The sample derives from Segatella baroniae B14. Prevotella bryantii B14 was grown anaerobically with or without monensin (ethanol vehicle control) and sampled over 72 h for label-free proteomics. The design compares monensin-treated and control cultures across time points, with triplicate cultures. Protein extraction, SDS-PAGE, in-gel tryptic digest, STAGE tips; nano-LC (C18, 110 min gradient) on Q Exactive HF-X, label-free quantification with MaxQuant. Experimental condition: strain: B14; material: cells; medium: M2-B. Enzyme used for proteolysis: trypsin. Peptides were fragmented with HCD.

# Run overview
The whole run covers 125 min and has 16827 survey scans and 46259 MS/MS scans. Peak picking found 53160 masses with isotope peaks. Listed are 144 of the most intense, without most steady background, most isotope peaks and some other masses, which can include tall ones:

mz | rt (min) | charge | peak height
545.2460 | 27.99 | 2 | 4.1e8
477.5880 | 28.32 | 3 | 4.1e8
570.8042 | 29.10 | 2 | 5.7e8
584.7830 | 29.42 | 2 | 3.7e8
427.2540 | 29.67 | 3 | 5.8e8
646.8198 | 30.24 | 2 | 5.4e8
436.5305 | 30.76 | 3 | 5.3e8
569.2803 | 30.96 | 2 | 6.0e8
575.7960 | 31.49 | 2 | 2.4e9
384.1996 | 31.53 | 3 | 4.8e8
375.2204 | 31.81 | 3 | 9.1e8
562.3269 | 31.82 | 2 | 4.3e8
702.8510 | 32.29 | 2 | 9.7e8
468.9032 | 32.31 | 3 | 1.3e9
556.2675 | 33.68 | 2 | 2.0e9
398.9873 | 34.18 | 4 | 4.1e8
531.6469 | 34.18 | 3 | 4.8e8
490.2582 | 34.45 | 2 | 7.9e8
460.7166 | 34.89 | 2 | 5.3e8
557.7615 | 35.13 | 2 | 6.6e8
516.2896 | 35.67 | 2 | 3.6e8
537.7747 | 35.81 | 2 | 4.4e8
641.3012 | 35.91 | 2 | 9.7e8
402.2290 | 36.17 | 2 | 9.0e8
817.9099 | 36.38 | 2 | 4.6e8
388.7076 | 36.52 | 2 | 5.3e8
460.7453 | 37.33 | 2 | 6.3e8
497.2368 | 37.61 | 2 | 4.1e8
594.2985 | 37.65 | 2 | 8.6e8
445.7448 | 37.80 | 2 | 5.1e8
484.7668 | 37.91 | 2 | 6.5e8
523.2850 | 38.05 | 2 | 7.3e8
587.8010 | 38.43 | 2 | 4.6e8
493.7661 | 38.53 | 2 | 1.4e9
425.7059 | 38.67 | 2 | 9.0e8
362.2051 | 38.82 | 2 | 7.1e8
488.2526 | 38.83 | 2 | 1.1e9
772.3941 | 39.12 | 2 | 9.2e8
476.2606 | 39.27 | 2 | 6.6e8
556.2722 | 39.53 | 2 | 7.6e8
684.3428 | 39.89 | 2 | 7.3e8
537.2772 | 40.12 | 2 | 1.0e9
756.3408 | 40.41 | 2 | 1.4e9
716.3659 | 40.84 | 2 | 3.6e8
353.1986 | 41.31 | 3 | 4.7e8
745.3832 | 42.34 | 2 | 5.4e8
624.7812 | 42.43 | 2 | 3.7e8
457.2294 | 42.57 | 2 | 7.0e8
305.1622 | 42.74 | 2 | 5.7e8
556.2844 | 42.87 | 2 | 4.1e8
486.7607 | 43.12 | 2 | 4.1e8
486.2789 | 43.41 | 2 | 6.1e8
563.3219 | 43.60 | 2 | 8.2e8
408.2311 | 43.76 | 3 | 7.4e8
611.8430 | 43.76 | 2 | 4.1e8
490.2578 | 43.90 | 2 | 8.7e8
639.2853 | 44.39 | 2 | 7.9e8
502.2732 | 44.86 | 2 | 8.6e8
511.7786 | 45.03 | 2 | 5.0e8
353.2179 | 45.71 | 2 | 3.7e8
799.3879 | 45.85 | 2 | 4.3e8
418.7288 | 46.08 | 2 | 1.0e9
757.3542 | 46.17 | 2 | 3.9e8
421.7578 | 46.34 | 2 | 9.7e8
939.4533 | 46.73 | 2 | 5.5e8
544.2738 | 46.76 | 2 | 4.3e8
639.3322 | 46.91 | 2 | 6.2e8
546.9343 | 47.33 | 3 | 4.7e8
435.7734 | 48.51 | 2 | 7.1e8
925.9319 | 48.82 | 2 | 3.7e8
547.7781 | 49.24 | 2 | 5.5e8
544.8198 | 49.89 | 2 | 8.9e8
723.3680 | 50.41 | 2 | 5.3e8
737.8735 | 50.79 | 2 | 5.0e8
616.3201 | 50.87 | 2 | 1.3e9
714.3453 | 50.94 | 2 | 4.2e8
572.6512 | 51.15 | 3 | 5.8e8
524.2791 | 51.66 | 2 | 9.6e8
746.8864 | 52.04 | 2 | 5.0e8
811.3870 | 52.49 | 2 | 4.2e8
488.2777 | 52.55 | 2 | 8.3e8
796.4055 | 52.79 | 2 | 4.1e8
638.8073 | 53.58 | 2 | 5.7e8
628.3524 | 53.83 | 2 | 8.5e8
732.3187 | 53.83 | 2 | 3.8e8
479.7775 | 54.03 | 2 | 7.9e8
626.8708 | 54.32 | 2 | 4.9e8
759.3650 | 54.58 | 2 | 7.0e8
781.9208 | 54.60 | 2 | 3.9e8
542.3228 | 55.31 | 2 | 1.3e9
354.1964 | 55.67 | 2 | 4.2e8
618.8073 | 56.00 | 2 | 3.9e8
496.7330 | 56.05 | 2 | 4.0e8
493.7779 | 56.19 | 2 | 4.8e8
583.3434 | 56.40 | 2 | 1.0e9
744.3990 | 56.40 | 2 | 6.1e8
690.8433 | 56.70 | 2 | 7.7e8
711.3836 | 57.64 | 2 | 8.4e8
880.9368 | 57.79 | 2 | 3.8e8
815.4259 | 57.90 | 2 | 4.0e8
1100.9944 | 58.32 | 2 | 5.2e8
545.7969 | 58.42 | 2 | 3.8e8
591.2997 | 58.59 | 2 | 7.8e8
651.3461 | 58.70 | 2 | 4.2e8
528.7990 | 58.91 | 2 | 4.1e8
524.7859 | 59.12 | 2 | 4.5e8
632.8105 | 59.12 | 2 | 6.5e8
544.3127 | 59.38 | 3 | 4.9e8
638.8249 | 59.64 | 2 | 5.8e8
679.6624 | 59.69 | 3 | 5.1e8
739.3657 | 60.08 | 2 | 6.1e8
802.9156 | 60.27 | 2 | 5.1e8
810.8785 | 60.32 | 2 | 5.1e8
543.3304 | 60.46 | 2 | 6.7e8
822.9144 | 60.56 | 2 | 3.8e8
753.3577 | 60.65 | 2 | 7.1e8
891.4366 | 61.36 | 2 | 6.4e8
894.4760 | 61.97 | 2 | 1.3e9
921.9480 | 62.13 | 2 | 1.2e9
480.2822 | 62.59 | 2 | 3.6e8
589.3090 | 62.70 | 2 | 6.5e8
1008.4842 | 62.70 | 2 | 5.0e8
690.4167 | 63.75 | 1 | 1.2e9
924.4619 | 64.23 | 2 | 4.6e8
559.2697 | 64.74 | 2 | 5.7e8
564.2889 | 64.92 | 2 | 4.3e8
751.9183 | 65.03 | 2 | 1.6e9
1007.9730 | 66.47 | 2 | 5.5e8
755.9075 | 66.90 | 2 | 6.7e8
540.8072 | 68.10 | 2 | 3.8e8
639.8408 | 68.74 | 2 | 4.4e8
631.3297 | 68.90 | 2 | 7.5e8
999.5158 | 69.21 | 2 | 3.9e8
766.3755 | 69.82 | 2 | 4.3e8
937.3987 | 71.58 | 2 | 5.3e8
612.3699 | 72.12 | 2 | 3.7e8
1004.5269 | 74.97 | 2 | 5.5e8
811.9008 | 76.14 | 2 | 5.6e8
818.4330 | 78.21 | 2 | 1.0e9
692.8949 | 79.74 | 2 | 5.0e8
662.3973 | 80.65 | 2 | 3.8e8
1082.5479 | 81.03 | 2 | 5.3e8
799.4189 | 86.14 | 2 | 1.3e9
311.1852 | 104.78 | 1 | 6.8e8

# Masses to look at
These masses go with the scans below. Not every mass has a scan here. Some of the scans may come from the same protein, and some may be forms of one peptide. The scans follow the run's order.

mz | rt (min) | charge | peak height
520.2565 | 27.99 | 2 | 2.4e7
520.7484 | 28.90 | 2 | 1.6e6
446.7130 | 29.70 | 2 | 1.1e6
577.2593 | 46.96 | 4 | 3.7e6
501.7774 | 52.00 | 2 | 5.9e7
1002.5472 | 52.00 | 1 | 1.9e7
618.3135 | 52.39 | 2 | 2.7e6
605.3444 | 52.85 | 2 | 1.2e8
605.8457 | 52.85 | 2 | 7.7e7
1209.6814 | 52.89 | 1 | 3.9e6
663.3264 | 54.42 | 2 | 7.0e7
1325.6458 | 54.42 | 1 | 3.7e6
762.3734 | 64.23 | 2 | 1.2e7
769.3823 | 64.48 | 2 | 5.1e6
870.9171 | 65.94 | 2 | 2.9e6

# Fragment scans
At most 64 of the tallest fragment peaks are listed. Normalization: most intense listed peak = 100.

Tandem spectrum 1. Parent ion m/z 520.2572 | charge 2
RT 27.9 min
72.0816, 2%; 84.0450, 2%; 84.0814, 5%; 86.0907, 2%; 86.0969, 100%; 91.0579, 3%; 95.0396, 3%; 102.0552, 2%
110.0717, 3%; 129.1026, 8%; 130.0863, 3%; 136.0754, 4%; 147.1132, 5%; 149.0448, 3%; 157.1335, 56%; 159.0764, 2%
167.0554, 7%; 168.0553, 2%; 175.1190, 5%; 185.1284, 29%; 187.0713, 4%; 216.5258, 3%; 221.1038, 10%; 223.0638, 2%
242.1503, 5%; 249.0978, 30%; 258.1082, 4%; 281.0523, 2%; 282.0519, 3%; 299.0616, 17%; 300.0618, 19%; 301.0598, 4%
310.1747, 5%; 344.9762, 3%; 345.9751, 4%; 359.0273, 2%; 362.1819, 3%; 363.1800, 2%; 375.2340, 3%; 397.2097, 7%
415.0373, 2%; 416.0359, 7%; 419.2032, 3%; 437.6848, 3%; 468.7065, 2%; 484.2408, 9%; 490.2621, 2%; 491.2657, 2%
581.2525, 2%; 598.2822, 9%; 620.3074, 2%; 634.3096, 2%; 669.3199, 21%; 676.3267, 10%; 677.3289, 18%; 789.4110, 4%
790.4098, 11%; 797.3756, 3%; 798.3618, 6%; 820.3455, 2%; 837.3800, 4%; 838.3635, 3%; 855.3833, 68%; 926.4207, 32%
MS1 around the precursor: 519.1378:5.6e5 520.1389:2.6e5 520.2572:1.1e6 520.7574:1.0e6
Peptide: LAGEANSSYK
Assignment confidence: almost certain
Could also be: -
Fragment assignments: immonium E-H2O = 84.0450, immonium K-NH3 = 84.0814, immonium L/I = 86.0969, immonium E = 102.0552, y1-H2O+ = 129.1026, y1-NH3+ = 130.0863, immonium Y = 136.0754, y1+ = 147.1132, a2+ = 157.1335, int GE-CO = 159.0764, b2+ = 185.1284, int GE = 187.0713, b3+ = 242.1503, int AGE = 258.1082, y2+ = 310.1747, y3+ = 397.2097, y4+ = 484.2408, y5-NH3+ = 581.2525, y5+ = 598.2822, y6+ = 669.3199, y7+ = 798.3618, y8-H2O+ = 837.3800, y8-NH3+ = 838.3635, y8+ = 855.3833, y9+ = 926.4207

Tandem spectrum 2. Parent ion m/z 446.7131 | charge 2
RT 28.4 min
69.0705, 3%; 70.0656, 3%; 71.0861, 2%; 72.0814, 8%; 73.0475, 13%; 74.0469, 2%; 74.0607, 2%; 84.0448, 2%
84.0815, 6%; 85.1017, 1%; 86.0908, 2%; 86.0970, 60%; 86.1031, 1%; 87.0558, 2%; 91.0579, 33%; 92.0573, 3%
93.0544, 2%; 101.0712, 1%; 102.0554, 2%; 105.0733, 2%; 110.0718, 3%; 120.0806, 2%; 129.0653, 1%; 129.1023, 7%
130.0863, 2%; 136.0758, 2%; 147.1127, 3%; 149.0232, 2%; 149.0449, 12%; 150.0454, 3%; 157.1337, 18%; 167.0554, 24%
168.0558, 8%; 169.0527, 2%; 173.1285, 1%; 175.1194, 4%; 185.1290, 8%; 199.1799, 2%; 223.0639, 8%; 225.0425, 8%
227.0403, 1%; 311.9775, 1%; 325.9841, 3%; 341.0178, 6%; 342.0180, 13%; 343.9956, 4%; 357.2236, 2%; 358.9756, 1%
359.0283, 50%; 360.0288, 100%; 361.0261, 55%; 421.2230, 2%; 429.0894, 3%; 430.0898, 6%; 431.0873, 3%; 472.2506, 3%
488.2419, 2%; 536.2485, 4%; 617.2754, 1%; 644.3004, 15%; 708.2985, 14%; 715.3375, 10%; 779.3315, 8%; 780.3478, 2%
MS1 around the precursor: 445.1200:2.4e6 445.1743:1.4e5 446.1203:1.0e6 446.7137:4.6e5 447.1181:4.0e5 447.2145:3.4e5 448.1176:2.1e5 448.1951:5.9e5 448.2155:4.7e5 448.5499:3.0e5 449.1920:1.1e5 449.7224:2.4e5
Peptide: IAGDDM(+15.99)VR
Assignment confidence: almost certain
Could also be: -
Fragment assignments: immonium V = 72.0814, immonium L/I = 86.0970, a2+ = 157.1337, y1+ = 175.1194, b2+ = 185.1290, y3-CH4SO+ = 357.2236, y3+ = 421.2230, y4-CH4SO+ = 472.2506, y4+ = 536.2485, y6-CH4SO+ = 644.3004, y6+ = 708.2985, y7-CH4SO+ = 715.3375, y7+ = 779.3315

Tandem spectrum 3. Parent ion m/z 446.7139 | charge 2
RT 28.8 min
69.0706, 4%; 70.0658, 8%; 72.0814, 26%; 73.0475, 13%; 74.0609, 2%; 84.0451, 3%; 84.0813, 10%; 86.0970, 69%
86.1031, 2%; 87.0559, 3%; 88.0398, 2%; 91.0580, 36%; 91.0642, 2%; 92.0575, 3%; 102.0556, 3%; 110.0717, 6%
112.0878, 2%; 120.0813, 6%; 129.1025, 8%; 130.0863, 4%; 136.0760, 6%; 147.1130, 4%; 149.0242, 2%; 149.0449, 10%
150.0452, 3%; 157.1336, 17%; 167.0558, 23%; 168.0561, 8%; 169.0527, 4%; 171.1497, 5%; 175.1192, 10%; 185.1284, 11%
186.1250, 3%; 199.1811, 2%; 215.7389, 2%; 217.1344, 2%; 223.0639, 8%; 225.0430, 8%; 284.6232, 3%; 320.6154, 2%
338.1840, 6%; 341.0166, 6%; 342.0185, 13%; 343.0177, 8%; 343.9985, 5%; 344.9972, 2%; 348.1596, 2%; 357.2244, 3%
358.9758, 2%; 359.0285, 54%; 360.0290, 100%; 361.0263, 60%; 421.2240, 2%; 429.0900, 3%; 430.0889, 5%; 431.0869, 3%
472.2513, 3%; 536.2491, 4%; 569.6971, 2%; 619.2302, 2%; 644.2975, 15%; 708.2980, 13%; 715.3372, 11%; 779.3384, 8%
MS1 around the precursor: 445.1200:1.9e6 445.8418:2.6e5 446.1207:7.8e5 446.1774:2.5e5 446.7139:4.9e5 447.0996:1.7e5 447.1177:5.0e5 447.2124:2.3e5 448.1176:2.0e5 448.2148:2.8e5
The same precursor as scan 2 and at about the same time. The peaks in common include that scan's b2+, y1+, y3+, y4+, y6+ and y7+.
Peptide: IAGDDM(+15.99)VR
Assignment confidence: almost certain
Could also be: -
Fragment assignments: immonium V = 72.0814, immonium L/I = 86.0970, immonium D = 88.0398, immonium R-NH3 = 112.0878, a2+ = 157.1336, y1+ = 175.1192, b2+ = 185.1284, y3-CH4SO+ = 357.2244, y3+ = 421.2240, y4-CH4SO+ = 472.2513, y4+ = 536.2491, y6-CH4SO+ = 644.2975, y6+ = 708.2980, y7-CH4SO+ = 715.3372, y7+ = 779.3384

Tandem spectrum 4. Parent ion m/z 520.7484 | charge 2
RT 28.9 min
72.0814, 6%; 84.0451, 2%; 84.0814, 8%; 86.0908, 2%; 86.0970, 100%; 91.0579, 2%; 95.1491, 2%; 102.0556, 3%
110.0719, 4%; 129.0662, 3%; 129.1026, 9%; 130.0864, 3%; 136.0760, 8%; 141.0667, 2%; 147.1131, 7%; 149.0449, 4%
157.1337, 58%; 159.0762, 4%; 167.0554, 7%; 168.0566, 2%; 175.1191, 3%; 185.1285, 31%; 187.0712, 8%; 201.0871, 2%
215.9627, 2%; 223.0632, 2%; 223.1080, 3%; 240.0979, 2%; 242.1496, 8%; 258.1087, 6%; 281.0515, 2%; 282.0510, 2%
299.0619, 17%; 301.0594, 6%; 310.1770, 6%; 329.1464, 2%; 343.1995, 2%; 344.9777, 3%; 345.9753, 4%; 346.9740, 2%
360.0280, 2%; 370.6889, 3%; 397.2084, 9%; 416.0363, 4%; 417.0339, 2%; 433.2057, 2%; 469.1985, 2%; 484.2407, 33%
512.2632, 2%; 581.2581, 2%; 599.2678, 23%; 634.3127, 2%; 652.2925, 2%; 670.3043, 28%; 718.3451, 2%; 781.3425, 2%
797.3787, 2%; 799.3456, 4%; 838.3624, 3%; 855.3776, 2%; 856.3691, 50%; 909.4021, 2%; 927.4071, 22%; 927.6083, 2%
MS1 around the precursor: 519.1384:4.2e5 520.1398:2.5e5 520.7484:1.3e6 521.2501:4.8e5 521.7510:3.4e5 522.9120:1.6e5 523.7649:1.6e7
Compared with scan 1, the neutral mass is about 0.98 Da heavier. Shared peaks include scan 1's b2+, b3+, y1+, y2+, y3+ and y4+. Moved by the same mass: that scan's y5+ to 599.2678, y6+ to 670.3043, y7+ to 799.3456, y8+ to 856.3691, y9+ to 927.4071.
Peptide: LAGEAN(+0.98)SSYK
Assignment confidence: almost certain
Could also be: -
Fragment assignments: immonium E-H2O = 84.0451, immonium K-NH3 = 84.0814, immonium L/I = 86.0970, immonium E = 102.0556, int AG = 129.0662, y1-H2O+ = 129.1026, y1-NH3+ = 130.0864, immonium Y = 136.0760, y1+ = 147.1131, a2+ = 157.1337, int GE-CO = 159.0762, b2+ = 185.1285, int GE = 187.0712, int EA = 201.0871, int AGE-H2O = 240.0979, b3+ = 242.1496, int AGE = 258.1087, y2+ = 310.1770, int AGEA = 329.1464, y3+ = 397.2084, y4+ = 484.2407, y5-H2O+ = 581.2581, y5+ = 599.2678, y6-H2O+ = 652.2925, y6+ = 670.3043, y7-H2O+ = 781.3425, y7+ = 799.3456, y8-H2O+ = 838.3624, y8+ = 856.3691, y9-H2O+ = 909.4021, y9+ = 927.4071

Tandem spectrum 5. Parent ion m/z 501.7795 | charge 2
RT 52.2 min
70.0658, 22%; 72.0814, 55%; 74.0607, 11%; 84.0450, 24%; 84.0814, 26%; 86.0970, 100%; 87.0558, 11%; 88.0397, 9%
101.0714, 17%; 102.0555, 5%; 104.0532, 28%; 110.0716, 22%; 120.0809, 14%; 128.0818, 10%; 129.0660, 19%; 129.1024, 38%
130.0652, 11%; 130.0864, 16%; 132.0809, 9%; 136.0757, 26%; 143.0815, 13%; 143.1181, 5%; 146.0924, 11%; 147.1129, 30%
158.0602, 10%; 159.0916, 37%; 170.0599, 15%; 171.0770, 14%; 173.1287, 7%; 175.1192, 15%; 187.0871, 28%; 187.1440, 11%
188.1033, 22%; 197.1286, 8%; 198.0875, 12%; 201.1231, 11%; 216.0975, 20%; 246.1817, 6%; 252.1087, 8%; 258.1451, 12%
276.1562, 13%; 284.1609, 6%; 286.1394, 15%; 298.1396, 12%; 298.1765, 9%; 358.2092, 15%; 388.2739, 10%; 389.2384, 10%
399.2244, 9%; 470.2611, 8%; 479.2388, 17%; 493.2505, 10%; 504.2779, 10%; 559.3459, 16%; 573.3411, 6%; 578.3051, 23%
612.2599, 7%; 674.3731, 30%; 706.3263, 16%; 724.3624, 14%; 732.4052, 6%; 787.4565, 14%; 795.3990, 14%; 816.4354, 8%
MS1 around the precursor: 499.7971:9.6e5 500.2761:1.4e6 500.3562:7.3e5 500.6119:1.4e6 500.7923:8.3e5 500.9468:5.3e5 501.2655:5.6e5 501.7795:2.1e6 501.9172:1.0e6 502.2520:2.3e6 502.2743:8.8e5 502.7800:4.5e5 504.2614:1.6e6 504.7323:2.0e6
Peptide: NTIDGLIEK
Assignment confidence: highly likely
Could also be: -
Fragment assignments: immonium T = 74.0607, immonium E-H2O = 84.0450, immonium K-NH3 = 84.0814, immonium L/I = 86.0970, a1+ = 87.0558, immonium D = 88.0397, immonium E = 102.0555, y1-H2O+ = 129.1024, y1-NH3+ = 130.0864, y1+ = 147.1129, a2+ = 188.1033, b2-H2O+ = 198.0875, b2+ = 216.0975, y2-H2O+ = 258.1451, y2+ = 276.1562, int IDG = 286.1394, y3+ = 389.2384, int IDGL = 399.2244, y5+ = 559.3459, y6+ = 674.3731, y7+ = 787.4565

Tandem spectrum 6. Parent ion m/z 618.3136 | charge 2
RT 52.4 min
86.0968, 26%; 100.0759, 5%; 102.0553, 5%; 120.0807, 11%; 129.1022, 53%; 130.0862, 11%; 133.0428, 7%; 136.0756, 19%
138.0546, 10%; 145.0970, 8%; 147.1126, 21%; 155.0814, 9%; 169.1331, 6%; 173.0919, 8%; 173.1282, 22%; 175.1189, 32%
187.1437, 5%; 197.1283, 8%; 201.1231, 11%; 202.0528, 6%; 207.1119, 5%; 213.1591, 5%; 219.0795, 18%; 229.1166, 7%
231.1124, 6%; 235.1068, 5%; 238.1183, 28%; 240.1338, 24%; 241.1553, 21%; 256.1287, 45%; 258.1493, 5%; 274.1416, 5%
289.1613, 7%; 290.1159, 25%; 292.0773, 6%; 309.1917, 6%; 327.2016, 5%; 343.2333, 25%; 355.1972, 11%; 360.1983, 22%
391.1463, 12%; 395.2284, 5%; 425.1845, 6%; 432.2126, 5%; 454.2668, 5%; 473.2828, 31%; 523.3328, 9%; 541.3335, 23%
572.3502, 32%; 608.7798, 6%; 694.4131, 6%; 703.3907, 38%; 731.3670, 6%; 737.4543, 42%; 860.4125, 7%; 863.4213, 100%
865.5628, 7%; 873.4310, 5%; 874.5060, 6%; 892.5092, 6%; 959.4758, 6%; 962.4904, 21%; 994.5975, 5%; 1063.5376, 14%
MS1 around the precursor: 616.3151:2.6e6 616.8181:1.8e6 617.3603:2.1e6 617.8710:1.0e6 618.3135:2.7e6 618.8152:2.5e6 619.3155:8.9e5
Peptide: ATTVC(+57.02)MVIANR
Assignment confidence: almost certain
Could also be: -
Fragment assignments: immonium L/I = 86.0968, immonium C(cam) = 133.0428, a2+ = 145.0970, b2-H2O+ = 155.0814, b2+ = 173.0919, int TV-CO = 173.1282, y1+ = 175.1189, int TV = 201.1231, int VI = 213.1591, b3-H2O+ = 256.1287, b3+ = 274.1416, y2+ = 289.1613, int C(+57.02)M = 292.0773, b4-H2O+ = 355.1972, y3+ = 360.1983, int VC(+57.02)M = 391.1463, y7++ = 432.2126, y4+ = 473.2828, y5+ = 572.3502, y6+ = 703.3907, y7+ = 863.4213, y8+ = 962.4904, y9+ = 1063.5376

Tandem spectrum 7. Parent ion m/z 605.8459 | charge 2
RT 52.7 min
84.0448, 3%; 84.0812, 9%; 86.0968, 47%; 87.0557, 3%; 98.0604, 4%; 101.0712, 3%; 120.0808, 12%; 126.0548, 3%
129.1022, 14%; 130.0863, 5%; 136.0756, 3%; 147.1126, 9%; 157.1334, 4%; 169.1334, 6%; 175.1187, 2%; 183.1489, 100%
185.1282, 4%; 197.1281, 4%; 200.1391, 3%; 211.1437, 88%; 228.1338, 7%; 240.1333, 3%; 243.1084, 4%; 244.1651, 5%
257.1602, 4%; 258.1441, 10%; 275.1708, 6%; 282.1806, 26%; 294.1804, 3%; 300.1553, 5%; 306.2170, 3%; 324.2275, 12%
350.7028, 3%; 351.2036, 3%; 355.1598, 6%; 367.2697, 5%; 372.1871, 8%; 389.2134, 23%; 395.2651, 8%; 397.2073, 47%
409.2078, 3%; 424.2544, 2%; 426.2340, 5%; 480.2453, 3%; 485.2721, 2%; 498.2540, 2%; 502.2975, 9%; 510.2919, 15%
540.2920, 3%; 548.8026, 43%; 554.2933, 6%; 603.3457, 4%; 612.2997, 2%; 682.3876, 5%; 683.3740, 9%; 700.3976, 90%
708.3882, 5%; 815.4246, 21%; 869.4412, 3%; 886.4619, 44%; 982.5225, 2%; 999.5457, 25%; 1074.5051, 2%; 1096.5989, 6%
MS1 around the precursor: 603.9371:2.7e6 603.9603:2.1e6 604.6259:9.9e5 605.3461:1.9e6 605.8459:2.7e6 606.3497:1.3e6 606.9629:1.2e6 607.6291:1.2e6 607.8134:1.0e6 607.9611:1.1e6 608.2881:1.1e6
Peptide: LPLADPTLNQK isolated at M+1
Assignment confidence: almost certain
Could also be: -
Fragment assignments: immonium Q-NH3 = 84.0448, immonium K-NH3 = 84.0812, immonium L/I = 86.0968, immonium N = 87.0557, immonium Q = 101.0712, y1-H2O+ = 129.1022, y1-NH3+ = 130.0863, y1+ = 147.1126, int LA-CO = 157.1334, a2+ = 183.1489, int LA = 185.1282, int LN-CO = 200.1391, b2+ = 211.1437, int LN = 228.1338, int NQ = 243.1084, y2-H2O+ = 257.1602, y2-NH3+ = 258.1441, y2+ = 275.1708, int PLA = 282.1806, int LAD = 300.1553, b3-H2O+ = 306.2170, b3+ = 324.2275, y6++ = 350.7028, y6++ 13C = 351.2036, a4+ = 367.2697, y3-NH3+ = 372.1871, y3+ = 389.2134, b4+ = 395.2651, int PLAD = 397.2073, int PTLN = 426.2340, y4-NH3+ = 485.2721, y4+ = 502.2975, b5+ = 510.2919, y10-NH3++ = 540.2920, y10++ = 548.8026, int PTLNQ = 554.2933, y5+ = 603.3457, y6-H2O+ = 682.3876, y6-NH3+ = 683.3740, y6+ = 700.3976, b7+ = 708.3882, y7+ = 815.4246, y8-NH3+ = 869.4412, y8+ = 886.4619, y9-NH3+ = 982.5225, y9+ = 999.5457, y10+ = 1096.5989

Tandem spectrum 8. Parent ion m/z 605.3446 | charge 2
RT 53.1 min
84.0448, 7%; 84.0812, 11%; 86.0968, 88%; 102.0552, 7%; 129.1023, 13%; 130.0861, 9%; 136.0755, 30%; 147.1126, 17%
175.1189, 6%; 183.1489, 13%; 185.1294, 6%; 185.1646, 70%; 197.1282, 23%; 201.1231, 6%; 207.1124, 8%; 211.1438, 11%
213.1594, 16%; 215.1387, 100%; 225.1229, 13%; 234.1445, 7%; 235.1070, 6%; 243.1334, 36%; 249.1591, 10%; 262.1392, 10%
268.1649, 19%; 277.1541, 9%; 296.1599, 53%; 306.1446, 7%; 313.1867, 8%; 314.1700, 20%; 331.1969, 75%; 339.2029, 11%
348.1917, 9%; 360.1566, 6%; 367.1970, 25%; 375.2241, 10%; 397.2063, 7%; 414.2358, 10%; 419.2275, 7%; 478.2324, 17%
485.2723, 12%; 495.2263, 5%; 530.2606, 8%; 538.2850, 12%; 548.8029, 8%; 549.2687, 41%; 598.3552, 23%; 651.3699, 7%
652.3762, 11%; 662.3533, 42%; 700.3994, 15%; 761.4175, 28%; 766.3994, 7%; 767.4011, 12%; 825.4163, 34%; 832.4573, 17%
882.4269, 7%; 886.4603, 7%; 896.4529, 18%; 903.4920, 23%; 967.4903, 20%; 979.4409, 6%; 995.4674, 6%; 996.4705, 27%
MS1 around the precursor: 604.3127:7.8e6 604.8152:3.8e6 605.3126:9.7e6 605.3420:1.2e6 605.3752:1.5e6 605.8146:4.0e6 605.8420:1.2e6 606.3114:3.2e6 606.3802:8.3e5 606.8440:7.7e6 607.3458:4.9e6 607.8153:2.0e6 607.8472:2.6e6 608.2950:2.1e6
Peptide: LPLADPTLNQK
Assignment confidence: highly likely
Could also be: -
Fragment assignments: immonium Q-NH3 = 84.0448, immonium K-NH3 = 84.0812, immonium L/I = 86.0968, y1-H2O+ = 129.1023, y1-NH3+ = 130.0861, y1+ = 147.1126, a2+ = 183.1489, b2+ = 211.1438, y4-NH3+ = 485.2723, y10++ = 548.8029, y6+ = 700.3994, y8+ = 886.4603

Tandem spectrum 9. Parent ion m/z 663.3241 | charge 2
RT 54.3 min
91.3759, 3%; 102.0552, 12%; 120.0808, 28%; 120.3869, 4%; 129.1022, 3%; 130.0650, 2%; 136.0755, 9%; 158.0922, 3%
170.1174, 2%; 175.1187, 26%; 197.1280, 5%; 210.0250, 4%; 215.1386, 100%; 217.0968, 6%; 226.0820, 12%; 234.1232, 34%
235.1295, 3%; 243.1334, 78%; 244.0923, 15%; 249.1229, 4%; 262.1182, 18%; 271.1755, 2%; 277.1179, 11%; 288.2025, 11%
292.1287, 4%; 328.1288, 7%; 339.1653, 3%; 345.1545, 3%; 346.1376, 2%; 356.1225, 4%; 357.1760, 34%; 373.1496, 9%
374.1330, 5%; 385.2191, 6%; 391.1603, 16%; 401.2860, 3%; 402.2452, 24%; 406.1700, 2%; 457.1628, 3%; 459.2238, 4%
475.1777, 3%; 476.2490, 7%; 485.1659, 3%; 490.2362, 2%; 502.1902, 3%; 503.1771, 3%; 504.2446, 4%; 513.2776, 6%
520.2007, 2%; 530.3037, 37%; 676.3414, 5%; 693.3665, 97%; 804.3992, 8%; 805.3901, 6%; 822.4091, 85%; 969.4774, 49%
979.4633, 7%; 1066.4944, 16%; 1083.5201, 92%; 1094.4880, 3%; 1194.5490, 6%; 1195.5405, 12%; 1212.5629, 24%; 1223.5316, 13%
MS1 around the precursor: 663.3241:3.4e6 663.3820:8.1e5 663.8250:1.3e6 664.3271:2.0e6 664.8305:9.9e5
Peptide: IENFEYQNLR
Assignment confidence: almost certain
Could also be: -
Fragment assignments: immonium E = 102.0552, immonium F = 120.0808, immonium Y = 136.0755, y1-NH3+ = 158.0922, y1+ = 175.1187, a2+ = 215.1386, int EN-H2O = 226.0820, int NF-CO = 234.1232, b2+ = 243.1334, int EN = 244.0923, int FE-CO = 249.1229, int NF = 262.1182, y2-NH3+ = 271.1755, int FE = 277.1179, y2+ = 288.2025, int YQ = 292.1287, b3-H2O+ = 339.1653, b3+ = 357.1760, int ENF-H2O = 373.1496, y3-NH3+ = 385.2191, int ENF = 391.1603, y3+ = 402.2452, int YQN = 406.1700, a4+ = 476.2490, b4+ = 504.2446, y4-NH3+ = 513.2776, int ENFE = 520.2007, y4+ = 530.3037, y5-NH3+ = 676.3414, y5+ = 693.3665, y6-H2O+ = 804.3992, y6-NH3+ = 805.3901, y6+ = 822.4091, y7+ = 969.4774, y8-NH3+ = 1066.4944, y8+ = 1083.5201, y9-H2O+ = 1194.5490, y9-NH3+ = 1195.5405, y9+ = 1212.5629

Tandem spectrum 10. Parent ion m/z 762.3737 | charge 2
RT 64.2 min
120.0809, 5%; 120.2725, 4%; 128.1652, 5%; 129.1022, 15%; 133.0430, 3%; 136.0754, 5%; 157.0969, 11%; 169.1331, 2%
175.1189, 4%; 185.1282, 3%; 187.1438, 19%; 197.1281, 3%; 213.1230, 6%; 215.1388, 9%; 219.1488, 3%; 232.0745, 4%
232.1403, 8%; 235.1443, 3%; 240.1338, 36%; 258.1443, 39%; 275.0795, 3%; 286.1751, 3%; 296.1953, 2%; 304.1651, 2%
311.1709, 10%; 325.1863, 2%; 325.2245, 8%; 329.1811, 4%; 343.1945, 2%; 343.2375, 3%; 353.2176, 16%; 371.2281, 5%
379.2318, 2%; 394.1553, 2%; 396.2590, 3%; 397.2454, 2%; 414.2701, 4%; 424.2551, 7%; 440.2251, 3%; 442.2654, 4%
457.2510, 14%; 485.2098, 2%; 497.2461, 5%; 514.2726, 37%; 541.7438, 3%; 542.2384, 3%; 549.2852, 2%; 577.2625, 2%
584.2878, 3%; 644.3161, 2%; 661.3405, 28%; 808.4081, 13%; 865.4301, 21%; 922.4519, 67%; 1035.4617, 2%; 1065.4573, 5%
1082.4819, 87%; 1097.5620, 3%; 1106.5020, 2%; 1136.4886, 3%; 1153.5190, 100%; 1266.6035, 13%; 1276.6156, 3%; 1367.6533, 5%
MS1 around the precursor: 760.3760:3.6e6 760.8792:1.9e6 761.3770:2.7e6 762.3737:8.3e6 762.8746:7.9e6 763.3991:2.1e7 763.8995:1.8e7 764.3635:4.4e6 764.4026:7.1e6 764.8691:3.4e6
Peptide: GVTIAC(+57.02)GGFFGPQGR
Assignment confidence: almost certain
Could also be: -
Fragment assignments: immonium F = 120.0809, a2+ = 129.1022, immonium C(cam) = 133.0430, b2+ = 157.0969, y1+ = 175.1189, int IA = 185.1282, int TI-CO = 187.1438, int TI-H2O = 197.1281, int TI = 215.1388, int AC(+57.02) = 232.0745, y2+ = 232.1403, b3-H2O+ = 240.1338, b3+ = 258.1443, int C(+57.02)GG = 275.0795, int TIA = 286.1751, b4-H2O+ = 353.2176, b4+ = 371.2281, a5+ = 414.2701, b5-H2O+ = 424.2551, y4-NH3+ = 440.2251, b5+ = 442.2654, y4+ = 457.2510, y5-NH3+ = 497.2461, y5+ = 514.2726, y10++ = 541.7438, y11++ = 577.2625, b6-H2O+ = 584.2878, y6-NH3+ = 644.3161, y6+ = 661.3405, y7+ = 808.4081, y8+ = 865.4301, y9+ = 922.4519, y10-NH3+ = 1065.4573, y10+ = 1082.4819, y11-NH3+ = 1136.4886, y11+ = 1153.5190, y12+ = 1266.6035, y13+ = 1367.6533

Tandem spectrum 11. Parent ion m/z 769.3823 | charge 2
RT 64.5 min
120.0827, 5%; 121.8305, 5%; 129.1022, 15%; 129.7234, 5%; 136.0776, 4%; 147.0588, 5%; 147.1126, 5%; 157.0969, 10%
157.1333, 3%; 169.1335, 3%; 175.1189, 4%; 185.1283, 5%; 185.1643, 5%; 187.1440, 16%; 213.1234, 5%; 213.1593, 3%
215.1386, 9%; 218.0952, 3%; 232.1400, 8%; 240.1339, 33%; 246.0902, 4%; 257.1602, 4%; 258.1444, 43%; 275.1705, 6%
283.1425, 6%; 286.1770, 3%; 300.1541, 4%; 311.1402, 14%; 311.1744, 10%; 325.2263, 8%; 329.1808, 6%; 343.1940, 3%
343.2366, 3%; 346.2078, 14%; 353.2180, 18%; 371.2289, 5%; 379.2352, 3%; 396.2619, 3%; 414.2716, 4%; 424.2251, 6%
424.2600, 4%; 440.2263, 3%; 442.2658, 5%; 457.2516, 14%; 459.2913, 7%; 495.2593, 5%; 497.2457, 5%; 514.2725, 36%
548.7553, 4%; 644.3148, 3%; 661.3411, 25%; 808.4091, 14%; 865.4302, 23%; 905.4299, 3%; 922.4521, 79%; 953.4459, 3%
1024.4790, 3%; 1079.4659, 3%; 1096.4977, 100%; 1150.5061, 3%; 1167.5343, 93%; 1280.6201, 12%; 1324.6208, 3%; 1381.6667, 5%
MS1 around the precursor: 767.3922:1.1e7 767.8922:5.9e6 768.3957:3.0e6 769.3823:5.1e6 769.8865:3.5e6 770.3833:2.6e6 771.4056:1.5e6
Relative to scan 10, this peptide measures about 14.02 Da heavier. The peaks in common include scan 10's y1+, y2+, y4+, y5+, y6+, y7+, y8+ and y9+. Moved by the same mass, divided by the ion's charge: that scan's y10+ to 1096.4977, y10++ to 548.7553, y11+ to 1167.5343, y12+ to 1280.6201, y13+ to 1381.6667.
Peptide: GVTIAC(+71.04)GGFFGPQGR
Assignment confidence: highly likely
Could also be: -
Fragment assignments: immonium F = 120.0827, a2+ = 129.1022, b2+ = 157.0969, int IA-CO = 157.1333, y1+ = 175.1189, int IA = 185.1283, int TI-CO = 187.1440, int TI = 215.1386, int AC(+71.04)-CO = 218.0952, y2+ = 232.1400, b3-H2O+ = 240.1339, int AC(+71.04) = 246.0902, b3+ = 258.1444, int TIA = 286.1770, a4+ = 343.2366, b4-H2O+ = 353.2180, b4+ = 371.2289, a5+ = 414.2716, y4-NH3+ = 440.2263, b5+ = 442.2658, y4+ = 457.2516, y5-NH3+ = 497.2457, y5+ = 514.2725, y10++ = 548.7553, y6-NH3+ = 644.3148, y6+ = 661.3411, y7+ = 808.4091, y8+ = 865.4302, y9-NH3+ = 905.4299, y9+ = 922.4521, y10-NH3+ = 1079.4659, y10+ = 1096.4977, y11-NH3+ = 1150.5061, y11+ = 1167.5343, y12+ = 1280.6201, y13+ = 1381.6667

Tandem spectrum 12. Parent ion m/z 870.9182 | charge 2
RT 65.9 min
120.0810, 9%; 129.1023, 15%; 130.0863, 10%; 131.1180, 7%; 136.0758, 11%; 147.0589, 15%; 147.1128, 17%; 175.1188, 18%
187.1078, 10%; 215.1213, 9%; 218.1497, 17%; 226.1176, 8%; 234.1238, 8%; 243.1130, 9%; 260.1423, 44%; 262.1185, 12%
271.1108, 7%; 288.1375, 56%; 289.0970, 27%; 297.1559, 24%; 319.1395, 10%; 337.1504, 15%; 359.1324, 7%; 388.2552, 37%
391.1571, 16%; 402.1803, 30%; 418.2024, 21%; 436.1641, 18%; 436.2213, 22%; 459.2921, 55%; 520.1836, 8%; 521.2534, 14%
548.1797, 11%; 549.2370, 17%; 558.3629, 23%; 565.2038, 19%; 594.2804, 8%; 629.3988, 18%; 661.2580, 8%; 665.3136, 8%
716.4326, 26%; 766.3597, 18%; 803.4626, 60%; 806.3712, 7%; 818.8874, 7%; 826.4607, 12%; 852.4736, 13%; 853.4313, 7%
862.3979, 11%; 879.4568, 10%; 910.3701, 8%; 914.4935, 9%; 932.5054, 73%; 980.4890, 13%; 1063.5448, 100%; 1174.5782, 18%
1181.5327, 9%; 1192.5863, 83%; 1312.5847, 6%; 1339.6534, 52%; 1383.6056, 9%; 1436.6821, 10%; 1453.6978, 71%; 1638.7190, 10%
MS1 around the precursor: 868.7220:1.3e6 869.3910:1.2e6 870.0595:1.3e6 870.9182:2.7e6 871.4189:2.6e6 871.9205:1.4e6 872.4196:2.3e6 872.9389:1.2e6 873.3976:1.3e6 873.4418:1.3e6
Peptide: IC(+71.04)NFEMESSAVAGLAK
Assignment confidence: more likely than not
Could also be: -
Fragment assignments: immonium F = 120.0810, y1-H2O+ = 129.1023, y1-NH3+ = 130.0863, y1+ = 147.1128, y2+ = 218.1497, int NF-CO = 234.1238, a2+ = 260.1423, int NF = 262.1185, b2+ = 288.1375, int C(+71.04)N = 289.0970, y4+ = 388.2552, b3+ = 402.1803, int C(+71.04)NF = 436.1641, y5+ = 459.2921, y6+ = 558.3629, int C(+71.04)NFE = 565.2038, y7+ = 629.3988, b5-NH3+ = 661.2580, y8+ = 716.4326, y9+ = 803.4626, precursor-NH3++ = 862.3979, y10-H2O+ = 914.4935, y10+ = 932.5054, y11+ = 1063.5448, y12-H2O+ = 1174.5782, y12+ = 1192.5863, y13+ = 1339.6534, y14-NH3+ = 1436.6821, y14+ = 1453.6978

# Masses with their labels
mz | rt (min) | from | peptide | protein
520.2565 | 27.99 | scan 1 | LAGEANSSYK | udp
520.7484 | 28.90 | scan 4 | LAGEAN(+0.98)SSYK | udp
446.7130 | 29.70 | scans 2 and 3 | IAGDDM(+15.99)VR | udp
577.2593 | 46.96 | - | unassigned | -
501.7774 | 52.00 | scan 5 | NTIDGLIEK | udp
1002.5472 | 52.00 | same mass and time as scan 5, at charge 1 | NTIDGLIEK | udp
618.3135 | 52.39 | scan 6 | ATTVC(+57.02)MVIANR | udp
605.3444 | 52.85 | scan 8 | LPLADPTLNQK | udp
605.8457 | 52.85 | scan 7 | LPLADPTLNQK isolated at M+1 | udp
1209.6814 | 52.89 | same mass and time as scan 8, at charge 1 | LPLADPTLNQK | udp
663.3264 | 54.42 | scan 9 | IENFEYQNLR | udp
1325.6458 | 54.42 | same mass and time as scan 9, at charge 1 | IENFEYQNLR | udp
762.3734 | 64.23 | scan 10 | GVTIAC(+57.02)GGFFGPQGR | udp
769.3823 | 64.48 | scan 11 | GVTIAC(+71.04)GGFFGPQGR | udp
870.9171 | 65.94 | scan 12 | IC(+71.04)NFEMESSAVAGLAK (uncertain) | udp, if the peptide is right

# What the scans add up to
- Scans 1, 2, 3, 4, 5, 6, 7, 8, 9, 10 and 11: 7 peptides of Uridine phosphorylase (udp, D8DYI9, Segatella baroniae). These scans cover residues 188-210, 214-234 and 256-285 of its 290 residues. Scan 12 may belong here too.